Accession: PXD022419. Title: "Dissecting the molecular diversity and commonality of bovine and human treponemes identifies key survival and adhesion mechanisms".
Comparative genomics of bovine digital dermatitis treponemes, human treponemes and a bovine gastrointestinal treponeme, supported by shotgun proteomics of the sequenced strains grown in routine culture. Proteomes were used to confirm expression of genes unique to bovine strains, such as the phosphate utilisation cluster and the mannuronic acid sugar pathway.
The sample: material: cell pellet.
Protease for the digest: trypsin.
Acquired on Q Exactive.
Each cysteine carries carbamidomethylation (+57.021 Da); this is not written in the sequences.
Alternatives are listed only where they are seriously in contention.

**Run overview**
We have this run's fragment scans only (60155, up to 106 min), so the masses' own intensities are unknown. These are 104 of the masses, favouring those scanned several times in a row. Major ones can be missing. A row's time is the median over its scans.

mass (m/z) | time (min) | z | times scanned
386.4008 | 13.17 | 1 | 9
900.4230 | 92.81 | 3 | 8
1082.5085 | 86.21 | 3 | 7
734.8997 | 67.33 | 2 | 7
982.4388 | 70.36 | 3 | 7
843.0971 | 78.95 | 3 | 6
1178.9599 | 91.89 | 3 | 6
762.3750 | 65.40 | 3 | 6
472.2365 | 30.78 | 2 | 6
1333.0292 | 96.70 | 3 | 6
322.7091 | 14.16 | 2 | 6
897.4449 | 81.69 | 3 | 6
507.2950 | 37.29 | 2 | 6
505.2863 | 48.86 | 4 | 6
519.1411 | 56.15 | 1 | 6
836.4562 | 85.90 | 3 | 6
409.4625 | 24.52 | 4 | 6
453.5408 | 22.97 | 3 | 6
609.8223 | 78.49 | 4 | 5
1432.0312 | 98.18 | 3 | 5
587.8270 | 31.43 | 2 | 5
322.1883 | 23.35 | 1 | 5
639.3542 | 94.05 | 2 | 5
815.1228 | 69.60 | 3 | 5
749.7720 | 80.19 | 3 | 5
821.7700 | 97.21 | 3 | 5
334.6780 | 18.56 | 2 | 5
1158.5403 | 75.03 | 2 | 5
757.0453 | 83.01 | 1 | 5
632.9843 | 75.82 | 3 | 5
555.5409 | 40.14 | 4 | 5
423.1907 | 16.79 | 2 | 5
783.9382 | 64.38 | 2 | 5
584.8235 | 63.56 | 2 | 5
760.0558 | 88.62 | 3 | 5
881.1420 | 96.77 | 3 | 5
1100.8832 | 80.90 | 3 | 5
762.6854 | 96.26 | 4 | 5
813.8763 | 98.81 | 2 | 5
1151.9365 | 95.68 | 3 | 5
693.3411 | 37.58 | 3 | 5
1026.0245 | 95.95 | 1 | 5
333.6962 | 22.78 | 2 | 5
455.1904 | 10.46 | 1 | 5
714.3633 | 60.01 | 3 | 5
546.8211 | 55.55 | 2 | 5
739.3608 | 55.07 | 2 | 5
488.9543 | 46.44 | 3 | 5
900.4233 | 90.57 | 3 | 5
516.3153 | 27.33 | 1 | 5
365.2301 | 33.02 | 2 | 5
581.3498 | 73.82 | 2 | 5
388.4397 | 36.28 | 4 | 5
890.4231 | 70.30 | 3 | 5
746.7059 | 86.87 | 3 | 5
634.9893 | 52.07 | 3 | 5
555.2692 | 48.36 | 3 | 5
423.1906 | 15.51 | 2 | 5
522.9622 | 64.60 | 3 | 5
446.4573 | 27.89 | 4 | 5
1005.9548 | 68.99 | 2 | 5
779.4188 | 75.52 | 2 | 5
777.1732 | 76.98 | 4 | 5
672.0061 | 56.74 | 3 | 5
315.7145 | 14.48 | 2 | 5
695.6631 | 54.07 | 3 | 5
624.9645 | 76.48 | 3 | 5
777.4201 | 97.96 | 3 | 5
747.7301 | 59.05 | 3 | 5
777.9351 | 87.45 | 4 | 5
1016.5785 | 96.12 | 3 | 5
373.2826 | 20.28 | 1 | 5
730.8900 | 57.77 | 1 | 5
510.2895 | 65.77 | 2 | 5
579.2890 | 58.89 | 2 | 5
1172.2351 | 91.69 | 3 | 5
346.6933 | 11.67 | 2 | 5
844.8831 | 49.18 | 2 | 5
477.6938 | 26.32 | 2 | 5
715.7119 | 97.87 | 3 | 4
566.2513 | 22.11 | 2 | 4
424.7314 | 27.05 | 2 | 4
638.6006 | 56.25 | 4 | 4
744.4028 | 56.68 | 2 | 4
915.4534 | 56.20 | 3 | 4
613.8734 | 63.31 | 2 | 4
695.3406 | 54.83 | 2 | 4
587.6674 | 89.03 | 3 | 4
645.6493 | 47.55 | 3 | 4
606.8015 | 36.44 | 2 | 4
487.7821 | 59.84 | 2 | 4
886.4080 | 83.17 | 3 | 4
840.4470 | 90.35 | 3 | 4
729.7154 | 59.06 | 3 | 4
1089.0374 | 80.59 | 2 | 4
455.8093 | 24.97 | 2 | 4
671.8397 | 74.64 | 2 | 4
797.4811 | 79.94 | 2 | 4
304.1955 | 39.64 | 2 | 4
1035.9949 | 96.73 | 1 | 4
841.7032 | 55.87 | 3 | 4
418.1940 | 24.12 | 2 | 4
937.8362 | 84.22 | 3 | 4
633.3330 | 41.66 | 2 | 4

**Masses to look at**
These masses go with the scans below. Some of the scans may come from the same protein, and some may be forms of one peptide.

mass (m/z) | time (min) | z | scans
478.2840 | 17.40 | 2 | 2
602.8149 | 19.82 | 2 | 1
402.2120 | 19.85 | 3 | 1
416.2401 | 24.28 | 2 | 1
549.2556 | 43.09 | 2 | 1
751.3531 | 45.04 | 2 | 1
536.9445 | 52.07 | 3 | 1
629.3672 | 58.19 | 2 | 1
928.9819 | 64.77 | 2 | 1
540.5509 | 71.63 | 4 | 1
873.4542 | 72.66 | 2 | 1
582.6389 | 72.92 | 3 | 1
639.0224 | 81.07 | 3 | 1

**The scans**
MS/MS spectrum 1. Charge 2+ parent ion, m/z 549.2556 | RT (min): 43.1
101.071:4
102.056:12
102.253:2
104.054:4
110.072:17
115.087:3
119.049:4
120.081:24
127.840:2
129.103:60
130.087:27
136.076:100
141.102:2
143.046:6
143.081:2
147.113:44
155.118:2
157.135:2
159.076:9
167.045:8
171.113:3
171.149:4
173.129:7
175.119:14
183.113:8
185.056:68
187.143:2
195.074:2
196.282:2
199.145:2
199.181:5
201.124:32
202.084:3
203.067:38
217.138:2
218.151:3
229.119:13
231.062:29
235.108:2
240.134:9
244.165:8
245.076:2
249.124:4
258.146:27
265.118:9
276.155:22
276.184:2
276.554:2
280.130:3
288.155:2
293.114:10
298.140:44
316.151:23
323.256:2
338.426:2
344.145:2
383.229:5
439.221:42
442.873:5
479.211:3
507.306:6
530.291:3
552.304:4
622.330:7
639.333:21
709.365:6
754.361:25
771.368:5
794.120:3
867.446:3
Peak labels:
Imm-E: 102.056
y1-18: 129.103
y1-17: 130.087
Imm-Y: 136.076
y1: 147.113
internal SI-28: 173.129
internal SI-18: 183.113
internal SI: 201.124
a2: 203.067
internal DL: 229.119
b2: 231.062
y2-18: 258.146
internal YE-28: 265.118
y2: 276.155
internal YE: 293.114
a3: 316.151
b3: 344.145
y3: 439.221
internal DSIY: 479.211
y4: 552.304
y5: 639.333
y6: 754.361
y7: 867.446
Peptide matches:
  DDLDSIYEK - 99%
Protein: ParB/RepB/Spo0J family partition protein (parB, A0A0B7GWC7, Treponema phagedenis)

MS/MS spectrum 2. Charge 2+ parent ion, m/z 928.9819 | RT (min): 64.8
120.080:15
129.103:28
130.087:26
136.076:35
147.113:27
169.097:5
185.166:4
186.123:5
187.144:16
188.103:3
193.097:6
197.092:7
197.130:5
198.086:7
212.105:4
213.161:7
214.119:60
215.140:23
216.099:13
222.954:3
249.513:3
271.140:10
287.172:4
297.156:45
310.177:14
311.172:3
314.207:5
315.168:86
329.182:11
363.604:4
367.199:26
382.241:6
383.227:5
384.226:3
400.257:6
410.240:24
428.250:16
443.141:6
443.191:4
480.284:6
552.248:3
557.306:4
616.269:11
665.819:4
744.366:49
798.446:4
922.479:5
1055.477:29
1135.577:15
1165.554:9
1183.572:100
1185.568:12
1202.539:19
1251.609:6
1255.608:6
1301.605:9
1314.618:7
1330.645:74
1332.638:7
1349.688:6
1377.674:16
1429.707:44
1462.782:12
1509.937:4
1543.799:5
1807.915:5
Peak labels:
Imm-F: 120.080
y1-18: 129.103
y1-17: 130.087
Imm-Y: 136.076
y1: 147.113
internal LV-28: 185.166
a2: 186.123
internal TL-28: 187.144
internal NT-28: 188.103
b2-17: 197.092
internal TL-18: 197.130
internal NT-18: 198.086
internal PN: 212.105
internal LV: 213.161
b2: 214.119
internal TL: 215.140
internal NT: 216.099
a3: 287.172
b3-18: 297.156
y2: 310.177
internal NTL-18: 311.172
internal TLV: 314.207
b3: 315.168
internal NTL: 329.182
y3: 367.199
a4: 400.257
b4-18: 410.240
b4: 428.250
y4: 480.284
y12^2+: 665.819
b10: 1135.577
y11-18: 1165.554
y11: 1183.572
y12: 1330.645
a13: 1349.688
b13: 1377.674
y13: 1429.707
Peptide matches:
  VNTLVFPNLDAGNIGYK + a sodium ion in place of a proton (+21.982 Da) (site open) - 90%
Protein: Phosphate acetyltransferase (pta, A0A0B7GS72, Treponema phagedenis)

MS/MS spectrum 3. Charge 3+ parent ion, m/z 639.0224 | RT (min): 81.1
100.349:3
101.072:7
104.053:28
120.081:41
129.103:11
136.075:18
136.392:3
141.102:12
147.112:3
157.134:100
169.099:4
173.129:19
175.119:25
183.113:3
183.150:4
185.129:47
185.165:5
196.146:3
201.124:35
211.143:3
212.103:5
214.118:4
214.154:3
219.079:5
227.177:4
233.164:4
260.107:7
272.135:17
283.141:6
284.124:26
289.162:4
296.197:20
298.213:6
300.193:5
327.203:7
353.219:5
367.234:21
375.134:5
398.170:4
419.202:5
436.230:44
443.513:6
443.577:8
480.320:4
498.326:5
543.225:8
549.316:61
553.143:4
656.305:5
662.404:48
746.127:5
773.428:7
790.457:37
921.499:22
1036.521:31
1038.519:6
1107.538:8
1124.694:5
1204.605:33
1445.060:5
Peak labels:
Imm-Q: 101.072
Imm-M: 104.053
Imm-F: 120.081
internal PA-28: 141.102
a2: 157.134
internal PA: 169.099
internal LS-28: 173.129
y1: 175.119
internal LS-18: 183.113
b2: 185.129
internal LS: 201.124
internal NP: 212.103
internal VN: 214.118
internal IL: 227.177
internal MQ: 260.107
y2-17: 272.135
internal NPA: 283.141
internal PAD: 284.124
y2: 289.162
b3: 298.213
internal SLV: 300.193
internal LVN: 327.203
b4-18: 367.234
internal DMQ: 375.134
internal NPAD: 398.170
y3-17: 419.202
y3: 436.230
b5-18: 480.320
b5: 498.326
internal PADMQ: 543.225
y4: 549.316
internal PADMQI: 656.305
y5: 662.404
y6-17: 773.428
y6: 790.457
y7: 921.499
y8: 1036.521
y10: 1204.605
Peptide matches:
  AILSLVNPADMQILFNR - 99%
Protein: ParB/RepB/Spo0J family partition protein (parB, A0A0B7GWC7, Treponema phagedenis)

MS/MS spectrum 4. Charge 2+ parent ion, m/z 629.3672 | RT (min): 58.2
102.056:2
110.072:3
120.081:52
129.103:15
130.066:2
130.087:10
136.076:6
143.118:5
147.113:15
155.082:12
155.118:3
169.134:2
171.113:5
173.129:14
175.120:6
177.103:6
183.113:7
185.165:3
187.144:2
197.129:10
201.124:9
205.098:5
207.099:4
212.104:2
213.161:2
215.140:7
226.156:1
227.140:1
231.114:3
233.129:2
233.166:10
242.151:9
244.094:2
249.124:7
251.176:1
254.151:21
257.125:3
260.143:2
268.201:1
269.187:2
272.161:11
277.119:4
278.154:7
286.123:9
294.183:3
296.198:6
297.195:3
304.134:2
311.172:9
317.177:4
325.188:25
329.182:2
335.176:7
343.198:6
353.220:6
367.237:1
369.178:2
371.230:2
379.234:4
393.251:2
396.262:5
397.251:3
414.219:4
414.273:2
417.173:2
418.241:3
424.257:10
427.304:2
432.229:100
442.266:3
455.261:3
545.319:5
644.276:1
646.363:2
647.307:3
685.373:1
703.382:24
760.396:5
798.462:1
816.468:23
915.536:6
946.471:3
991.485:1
Peak labels:
y1-18: 129.103
y1-17: 130.087
internal GL-28: 143.118
y1: 147.113
internal PG: 155.082
internal GL: 171.113
internal TV-28: 173.129
internal TV-18: 183.113
internal VI-28: 185.165
internal LT-28: 187.144
internal LT-18: 197.129
internal TV: 201.124
internal VI: 213.161
internal LT: 215.140
b3: 242.151
internal GLT-18: 254.151
y2-18: 260.143
internal GLT: 272.161
y2: 278.154
internal PGM: 286.123
b4-18: 325.188
y3: 335.176
b4: 343.198
internal GLTV: 371.230
y4-18: 414.219
a5: 414.273
b5-18: 424.257
y4: 432.229
b5: 442.266
y5: 545.319
y6: 646.363
y7-18: 685.373
y7: 703.382
y8-18: 798.462
y8: 816.468
y9: 915.536
Peptide matches:
  AGLTVIGTLPGMK - 99%
Protein: Phosphate acetyltransferase (pta, A0A0B7GS72, Treponema phagedenis)

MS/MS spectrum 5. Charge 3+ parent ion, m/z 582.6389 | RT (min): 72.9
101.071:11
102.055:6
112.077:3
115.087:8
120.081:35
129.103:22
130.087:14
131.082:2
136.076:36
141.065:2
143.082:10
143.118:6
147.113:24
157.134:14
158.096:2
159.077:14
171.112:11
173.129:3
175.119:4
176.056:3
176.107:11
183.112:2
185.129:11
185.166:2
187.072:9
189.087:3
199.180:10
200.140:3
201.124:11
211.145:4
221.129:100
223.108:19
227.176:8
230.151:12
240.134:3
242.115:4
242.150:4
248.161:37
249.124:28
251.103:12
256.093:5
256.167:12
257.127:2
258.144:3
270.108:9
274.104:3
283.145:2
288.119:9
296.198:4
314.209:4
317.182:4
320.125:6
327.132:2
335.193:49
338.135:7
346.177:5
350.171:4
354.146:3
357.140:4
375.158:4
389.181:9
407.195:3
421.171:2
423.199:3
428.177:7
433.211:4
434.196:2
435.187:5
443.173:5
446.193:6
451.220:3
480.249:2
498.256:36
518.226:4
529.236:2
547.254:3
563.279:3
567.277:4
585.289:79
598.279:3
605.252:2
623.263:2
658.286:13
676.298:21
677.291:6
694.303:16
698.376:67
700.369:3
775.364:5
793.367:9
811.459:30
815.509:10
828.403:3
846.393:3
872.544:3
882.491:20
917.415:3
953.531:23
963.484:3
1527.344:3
Peak labels:
Imm-E: 102.055
internal AA-28: 115.087
Imm-F: 120.081
y1-18: 129.103
y1-17: 130.087
internal TG-28: 131.082
Imm-Y: 136.076
internal TG-18: 141.065
internal AA: 143.082
internal AV-28: 143.118
y1: 147.113
internal AL-28: 157.134
internal TG: 159.077
internal AV: 171.112
internal LS-28: 173.129
internal LS-18: 183.112
internal AL: 185.129
internal GE: 187.072
internal ST: 189.087
internal LL-28: 199.180
internal LS: 201.124
a2: 221.129
internal SY-28: 223.108
internal LL: 227.176
y2-18: 230.151
internal SAV-18: 240.134
internal AVA: 242.150
y2: 248.161
b2: 249.124
internal SY: 251.103
internal GES-18: 256.093
internal AAL: 256.167
internal SAV: 258.144
internal TGE-18: 270.108
internal GES: 274.104
internal TGE: 288.119
internal LLS-18: 296.198
internal LLS: 314.209
y3-18: 317.182
internal SYS-18: 320.125
y3: 335.193
internal SYS: 338.135
b3: 350.171
b4-18: 389.181
b4: 407.195
internal FTGE: 435.187
internal LSYS: 451.220
y4-18: 480.249
y4: 498.256
b5-18: 518.226
y5-18: 567.277
y5: 585.289
b6-18: 605.252
b6: 623.263
b7-18: 676.298
b7: 694.303
y6: 698.376
b8-18: 775.364
b8: 793.367
y7: 811.459
b9-18: 846.393
y8: 882.491
y9: 953.531
Peptide matches:
  TFTGESAVAALLSYSTK - 99%
Protein: Phosphate acetyltransferase (pta, A0A0B7GS72, Treponema phagedenis)

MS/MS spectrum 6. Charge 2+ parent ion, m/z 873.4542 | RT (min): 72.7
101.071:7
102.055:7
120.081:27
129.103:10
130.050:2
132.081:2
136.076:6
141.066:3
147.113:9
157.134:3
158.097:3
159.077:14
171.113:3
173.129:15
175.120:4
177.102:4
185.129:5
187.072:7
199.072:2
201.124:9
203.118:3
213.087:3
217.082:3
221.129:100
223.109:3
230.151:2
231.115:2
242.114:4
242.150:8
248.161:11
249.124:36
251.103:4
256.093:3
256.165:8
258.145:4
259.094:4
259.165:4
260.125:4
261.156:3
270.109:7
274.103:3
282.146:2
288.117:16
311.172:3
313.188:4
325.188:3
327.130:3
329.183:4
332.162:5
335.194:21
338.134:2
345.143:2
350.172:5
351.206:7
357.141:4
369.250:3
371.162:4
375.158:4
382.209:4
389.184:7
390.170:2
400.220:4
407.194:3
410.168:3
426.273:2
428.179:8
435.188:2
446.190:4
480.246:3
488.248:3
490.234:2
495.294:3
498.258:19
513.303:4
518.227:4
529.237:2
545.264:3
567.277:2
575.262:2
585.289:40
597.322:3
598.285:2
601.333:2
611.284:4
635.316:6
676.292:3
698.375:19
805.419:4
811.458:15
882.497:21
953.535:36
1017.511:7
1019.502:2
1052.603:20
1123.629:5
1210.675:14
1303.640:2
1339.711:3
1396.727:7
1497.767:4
Same neutral mass as scan 5, at another charge and at about the same time. Shared peaks include that scan's y2, y3, y4, y5, y6, y7, y8 and y9.
Peak labels:
Imm-E: 102.055
Imm-F: 120.081
y1-18: 129.103
Imm-Y: 136.076
internal TG-18: 141.066
y1: 147.113
internal AL-28: 157.134
internal TG: 159.077
internal AV: 171.113
internal LS-28: 173.129
internal AL: 185.129
internal GE: 187.072
internal ES-18: 199.072
internal LS: 201.124
internal ES: 217.082
a2: 221.129
internal SY-28: 223.109
y2-18: 230.151
b2-18: 231.115
internal AVA: 242.150
y2: 248.161
b2: 249.124
internal SY: 251.103
internal GES-18: 256.093
internal AAL: 256.165
internal SAV: 258.145
internal GES: 274.103
internal AVAA: 313.188
internal SAVA: 329.183
b3-18: 332.162
y3: 335.194
internal SYS: 338.134
internal GESA: 345.143
b3: 350.172
internal AALL: 369.250
b4-18: 389.184
b4: 407.194
internal FTGE: 435.188
y4-18: 480.246
y4: 498.258
b5-18: 518.227
y5-18: 567.277
y5: 585.289
y12-17^2+: 597.322
b7-18: 676.292
y6: 698.375
y7: 811.458
y8: 882.497
y9: 953.535
y10: 1052.603
y11: 1123.629
y12: 1210.675
y13: 1339.711
y14: 1396.727
Peptide matches:
  TFTGESAVAALLSYSTK - 99%
Protein: Phosphate acetyltransferase (pta, A0A0B7GS72, Treponema phagedenis)

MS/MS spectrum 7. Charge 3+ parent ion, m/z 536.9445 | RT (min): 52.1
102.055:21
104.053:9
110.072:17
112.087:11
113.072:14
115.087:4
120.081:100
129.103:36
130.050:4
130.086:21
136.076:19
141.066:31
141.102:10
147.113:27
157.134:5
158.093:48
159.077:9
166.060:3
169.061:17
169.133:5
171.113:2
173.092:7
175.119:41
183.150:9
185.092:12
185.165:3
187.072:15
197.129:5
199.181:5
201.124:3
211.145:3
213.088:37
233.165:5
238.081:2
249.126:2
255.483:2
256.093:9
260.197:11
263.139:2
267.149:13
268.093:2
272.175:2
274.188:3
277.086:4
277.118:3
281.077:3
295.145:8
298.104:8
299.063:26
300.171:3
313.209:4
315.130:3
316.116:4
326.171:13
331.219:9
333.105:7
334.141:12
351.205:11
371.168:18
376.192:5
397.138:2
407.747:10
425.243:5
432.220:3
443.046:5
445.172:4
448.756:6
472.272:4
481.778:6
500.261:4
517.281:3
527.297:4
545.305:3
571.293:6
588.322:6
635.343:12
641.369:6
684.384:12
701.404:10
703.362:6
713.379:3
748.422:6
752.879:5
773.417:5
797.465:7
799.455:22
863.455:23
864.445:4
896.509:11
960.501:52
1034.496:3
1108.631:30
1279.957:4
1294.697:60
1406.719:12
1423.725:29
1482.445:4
Peak labels:
Imm-E: 102.055
Imm-R-17: 112.087
Imm-F: 120.081
a2: 158.093
b2-17: 169.061
y1: 175.119
b3-17: 298.104
y2-18: 313.209
b3: 315.130
internal EGE: 316.116
y2: 331.219
internal GEF: 334.141
y6^2+: 351.205
y7^2+: 407.747
y8-18^2+: 472.272
y4-17: 500.261
y4: 517.281
y5-17: 571.293
y5: 588.322
y6-17: 684.384
y6: 701.404
y12-18^2+: 703.362
y7-17: 797.465
y9: 1108.631
y11: 1294.697
y12-17: 1406.719
y12: 1423.725
Peptide matches:
  NAEGEFFIIAGERR - 99%
Protein: ParB/RepB/Spo0J family partition protein (parB, A0A0B7GWC7, Treponema phagedenis)
Probably mixed in: IPDIVM(ox)ELK [z=2] - y1 147.113, b2 211.145, y2 260.197, b3 326.171, y5 635.343, y6 748.422, y7 863.455, y8 960.501

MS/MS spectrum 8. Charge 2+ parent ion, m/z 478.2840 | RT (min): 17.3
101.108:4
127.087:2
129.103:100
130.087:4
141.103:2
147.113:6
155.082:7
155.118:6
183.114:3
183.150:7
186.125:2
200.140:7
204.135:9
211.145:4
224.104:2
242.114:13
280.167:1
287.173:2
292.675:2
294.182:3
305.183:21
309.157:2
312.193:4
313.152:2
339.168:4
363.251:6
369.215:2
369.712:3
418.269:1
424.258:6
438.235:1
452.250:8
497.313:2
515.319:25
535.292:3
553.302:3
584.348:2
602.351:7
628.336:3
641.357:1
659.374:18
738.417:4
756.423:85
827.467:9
Peak labels:
a1: 101.108
internal PG-28: 127.087
y1-18: 129.103
y1-17: 130.087
y1: 147.113
internal PG: 155.082
b2-17: 183.114
internal PI-28: 183.150
y2-18: 186.125
b2: 200.140
y2: 204.135
internal PI: 211.145
internal PGS-18: 224.104
internal PGS: 242.114
b3-17: 280.167
y3-18: 287.173
y6-18^2+: 292.675
internal PIT-18: 294.182
y3: 305.183
internal PIT: 312.193
internal APGS: 313.152
internal PGSP: 339.168
internal PITG: 369.215
y8-18^2+: 369.712
y4: 418.269
internal PGSPI: 452.250
y5-18: 497.313
y5: 515.319
internal PGSPIT: 553.302
y6-18: 584.348
y6: 602.351
y7-18: 641.357
y7: 659.374
y8-18: 738.417
y8: 756.423
y9: 827.467
Peptide matches:
  KAPGSPITGK - 99%
Protein: Phosphate acetyltransferase (pta, A0A0B7GS72, Treponema phagedenis)

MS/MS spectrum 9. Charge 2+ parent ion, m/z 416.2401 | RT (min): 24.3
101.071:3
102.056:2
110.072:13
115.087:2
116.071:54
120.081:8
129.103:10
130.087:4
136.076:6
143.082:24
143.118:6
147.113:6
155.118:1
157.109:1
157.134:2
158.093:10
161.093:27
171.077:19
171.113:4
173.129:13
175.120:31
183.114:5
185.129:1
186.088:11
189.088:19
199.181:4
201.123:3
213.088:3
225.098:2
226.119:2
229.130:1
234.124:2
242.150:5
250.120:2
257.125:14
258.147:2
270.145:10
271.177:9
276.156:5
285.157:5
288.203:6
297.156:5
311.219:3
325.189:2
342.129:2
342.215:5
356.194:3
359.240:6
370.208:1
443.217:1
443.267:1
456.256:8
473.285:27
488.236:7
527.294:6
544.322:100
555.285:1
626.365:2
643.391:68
Peak labels:
internal VA-28: 143.118
y1-18: 157.109
internal AL-28: 157.134
y1-17: 158.093
a2: 161.093
b2-18: 171.077
internal VA: 171.113
internal TV-28: 173.129
y1: 175.120
internal TV-18: 183.114
internal AL: 185.129
internal AN: 186.088
b2: 189.088
internal TV: 201.123
internal ANA: 257.125
b3-18: 270.145
y2-17: 271.177
internal VAN: 285.157
y2: 288.203
y3-17: 342.215
internal VANA: 356.194
y3: 359.240
internal ANAL: 370.208
y4-17: 456.256
y4: 473.285
y5-17: 527.294
y5: 544.322
y6-17: 626.365
y6: 643.391
Peptide matches:
  STVANALR - 99%
Protein: ParB/RepB/Spo0J family partition protein (parB, A0A0B7GWC7, Treponema phagedenis)

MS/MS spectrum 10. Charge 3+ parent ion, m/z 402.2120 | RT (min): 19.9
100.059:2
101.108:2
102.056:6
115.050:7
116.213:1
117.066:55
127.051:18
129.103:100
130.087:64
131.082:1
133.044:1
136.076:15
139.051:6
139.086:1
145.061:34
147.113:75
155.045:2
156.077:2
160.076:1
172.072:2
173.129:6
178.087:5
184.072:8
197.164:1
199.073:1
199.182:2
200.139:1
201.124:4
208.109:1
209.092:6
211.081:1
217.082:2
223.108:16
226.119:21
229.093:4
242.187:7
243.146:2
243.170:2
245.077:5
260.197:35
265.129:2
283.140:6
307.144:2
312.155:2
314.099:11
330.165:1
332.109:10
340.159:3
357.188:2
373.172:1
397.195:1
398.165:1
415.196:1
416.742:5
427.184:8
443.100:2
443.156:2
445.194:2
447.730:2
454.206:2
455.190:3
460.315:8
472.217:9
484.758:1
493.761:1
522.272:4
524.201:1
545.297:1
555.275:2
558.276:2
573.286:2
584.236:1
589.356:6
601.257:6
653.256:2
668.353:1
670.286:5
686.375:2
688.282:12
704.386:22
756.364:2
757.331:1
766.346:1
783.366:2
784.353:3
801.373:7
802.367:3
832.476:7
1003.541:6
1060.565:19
Peak labels:
Imm-K: 101.108
Imm-E: 102.056
internal GG: 115.050
a2: 117.066
b2-18: 127.051
y1-18: 129.103
y1-17: 130.087
b2: 145.061
y1: 147.113
internal GN: 172.072
internal SI-28: 173.129
b3-18: 184.072
internal ES-18: 199.073
internal SI: 201.124
internal ES: 217.082
internal GGN: 229.093
y2-18: 242.187
internal NK: 243.146
y2-17: 243.170
internal DE: 245.077
y2: 260.197
internal ESI-18: 312.155
internal DES-18: 314.099
internal ESI: 330.165
internal DES: 332.109
internal GGNK: 357.188
internal KDE: 373.172
internal GNKD: 415.196
y7^2+: 416.742
internal DESI: 445.194
y4: 460.315
y9-17^2+: 493.761
y10-17^2+: 522.272
y5: 589.356
y6-18: 686.375
y6: 704.386
y7: 832.476
y9: 1003.541
y10: 1060.565
Peptide matches:
  GSGGNKDESILK - 99%
Protein: Phosphate acetyltransferase (pta, A0A0B7GS72, Treponema phagedenis)

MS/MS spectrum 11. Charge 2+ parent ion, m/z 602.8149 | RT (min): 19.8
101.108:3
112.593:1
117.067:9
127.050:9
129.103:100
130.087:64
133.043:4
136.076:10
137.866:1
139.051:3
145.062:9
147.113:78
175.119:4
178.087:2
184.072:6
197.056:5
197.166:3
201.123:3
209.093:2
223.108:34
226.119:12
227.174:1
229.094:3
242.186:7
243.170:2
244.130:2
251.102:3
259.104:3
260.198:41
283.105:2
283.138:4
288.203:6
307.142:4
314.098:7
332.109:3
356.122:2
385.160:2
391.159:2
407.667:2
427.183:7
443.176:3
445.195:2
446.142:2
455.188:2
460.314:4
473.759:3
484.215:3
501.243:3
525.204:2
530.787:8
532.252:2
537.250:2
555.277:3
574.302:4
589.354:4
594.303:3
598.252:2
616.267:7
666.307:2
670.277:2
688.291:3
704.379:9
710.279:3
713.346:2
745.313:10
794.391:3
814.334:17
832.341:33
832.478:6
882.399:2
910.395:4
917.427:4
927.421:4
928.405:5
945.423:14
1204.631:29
The same neutral mass as scan 10, at another charge and at about the same time. The peaks in common include scan 10's b2, y1, y2, y4, y5, y6 and y7.
Peak labels:
Imm-K: 101.108
a2: 117.067
b2-18: 127.050
y1-18: 129.103
y1-17: 130.087
b2: 145.062
y1: 147.113
b3-18: 184.072
internal SI: 201.123
internal IL: 227.174
internal GGN: 229.094
y2-18: 242.186
y2-17: 243.170
internal KD: 244.130
b4: 259.104
y2: 260.198
internal DES-18: 314.098
internal DES: 332.109
b5-17: 356.122
b9-18^2+: 407.667
internal DESI: 445.195
y4: 460.314
y8^2+: 473.759
b6-17: 484.215
b6: 501.243
y10^2+: 530.787
y11^2+: 574.302
y5: 589.354
prec-17^2+: 594.303
b7-18: 598.252
b7: 616.267
y6: 704.379
b8: 745.313
b9-18: 814.334
b9: 832.341
y7: 832.478
a10: 917.427
b10-18: 927.421
b10-17: 928.405
b10: 945.423
Peptide matches:
  GSGGNKDESILK - 99%
Protein: Phosphate acetyltransferase (pta, A0A0B7GS72, Treponema phagedenis)

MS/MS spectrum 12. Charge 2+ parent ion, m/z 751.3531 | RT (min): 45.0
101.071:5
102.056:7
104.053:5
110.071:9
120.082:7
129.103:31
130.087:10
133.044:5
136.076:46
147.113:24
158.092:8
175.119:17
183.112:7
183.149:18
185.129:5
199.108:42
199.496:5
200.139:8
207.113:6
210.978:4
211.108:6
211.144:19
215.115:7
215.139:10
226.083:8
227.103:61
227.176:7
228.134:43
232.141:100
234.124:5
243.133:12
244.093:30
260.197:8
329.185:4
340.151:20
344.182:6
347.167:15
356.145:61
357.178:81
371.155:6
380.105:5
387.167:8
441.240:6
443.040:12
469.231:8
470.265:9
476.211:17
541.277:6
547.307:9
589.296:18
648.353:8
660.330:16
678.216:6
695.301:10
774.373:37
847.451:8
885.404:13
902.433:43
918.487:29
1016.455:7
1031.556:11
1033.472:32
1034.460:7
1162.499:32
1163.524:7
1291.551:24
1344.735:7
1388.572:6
Peak labels:
Imm-Q: 101.071
Imm-E: 102.056
Imm-M: 104.053
y1-17: 158.092
y1: 175.119
a2: 183.149
b2: 211.144
y2-17: 215.115
y2: 232.141
y3: 347.167
internal PEE: 356.145
b4: 469.231
y4: 476.211
y5: 589.296
y6: 660.330
y7: 774.373
y8-17: 885.404
y8: 902.433
y9-17: 1016.455
y9: 1033.472
y10: 1162.499
y11: 1291.551
Peptide matches:
  LPEEMQNAIEDGR - 99%
Protein: ParB/RepB/Spo0J family partition protein (parB, A0A0B7GWC7, Treponema phagedenis)
Probably mixed in: INELIAAQTGTEIK [z=2] - y1 147.113, b2 228.134, y2 260.197, b3 357.178, y5 547.307, y6 648.353, y8 847.451, y9 918.487

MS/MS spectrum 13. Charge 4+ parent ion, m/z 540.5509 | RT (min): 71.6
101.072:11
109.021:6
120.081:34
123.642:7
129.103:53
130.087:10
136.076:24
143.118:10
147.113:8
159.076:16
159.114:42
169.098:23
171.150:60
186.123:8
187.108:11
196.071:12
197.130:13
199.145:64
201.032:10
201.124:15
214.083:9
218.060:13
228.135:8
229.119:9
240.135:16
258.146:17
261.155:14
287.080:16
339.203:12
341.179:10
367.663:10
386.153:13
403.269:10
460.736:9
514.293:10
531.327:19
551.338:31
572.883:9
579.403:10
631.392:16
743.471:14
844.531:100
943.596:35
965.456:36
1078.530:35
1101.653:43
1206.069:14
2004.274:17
Peak labels:
Imm-Q: 101.072
y1-18: 129.103
y1-17: 130.087
y1: 147.113
b2: 218.060
internal VSA-18: 240.135
internal VSA: 258.146
b3-18: 287.080
b4-18: 386.153
y4: 403.269
y5: 531.327
y11^2+: 551.338
y7: 743.471
y8: 844.531
y9: 943.596
Peptide matches:
  GCSVEDIVVVSAVTLVQAGKK - 90%
Protein: Phosphate acetyltransferase (pta, A0A0B7GS72, Treponema phagedenis)

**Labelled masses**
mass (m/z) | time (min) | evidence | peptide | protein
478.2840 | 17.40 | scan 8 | KAPGSPITGK | pta
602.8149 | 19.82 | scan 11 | GSGGNKDESILK | pta
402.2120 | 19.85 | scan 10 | GSGGNKDESILK | pta
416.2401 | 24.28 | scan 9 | STVANALR | parB
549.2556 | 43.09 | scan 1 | DDLDSIYEK | parB
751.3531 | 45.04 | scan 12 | LPEEMQNAIEDGR | parB
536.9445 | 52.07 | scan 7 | NAEGEFFIIAGERR | parB
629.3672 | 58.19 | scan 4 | AGLTVIGTLPGMK | pta
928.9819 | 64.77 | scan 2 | VNTLVFPNLDAGNIGYK, carrying a sodium ion in place of a proton (+21.982 Da) at an undetermined site | pta
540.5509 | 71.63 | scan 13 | GCSVEDIVVVSAVTLVQAGKK | pta
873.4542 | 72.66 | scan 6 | TFTGESAVAALLSYSTK | pta
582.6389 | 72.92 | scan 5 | TFTGESAVAALLSYSTK | pta
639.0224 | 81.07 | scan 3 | AILSLVNPADMQILFNR | parB

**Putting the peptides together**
- Scans 1, 3, 7, 9 and 12: 5 peptides of ParB/RepB/Spo0J family partition protein (parB, A0A0B7GWC7, Treponema phagedenis). These scans cover residues 82-95, 165-172, 176-188, 196-212 and 291-299 of its 303 residues.
- Scans 2, 4, 5, 6, 8, 10, 11 and 13: 6 peptides of Phosphate acetyltransferase (pta, A0A0B7GS72, Treponema phagedenis). These scans cover residues 136-148, 198-226, 261-287 and 315-335 of its 335 residues.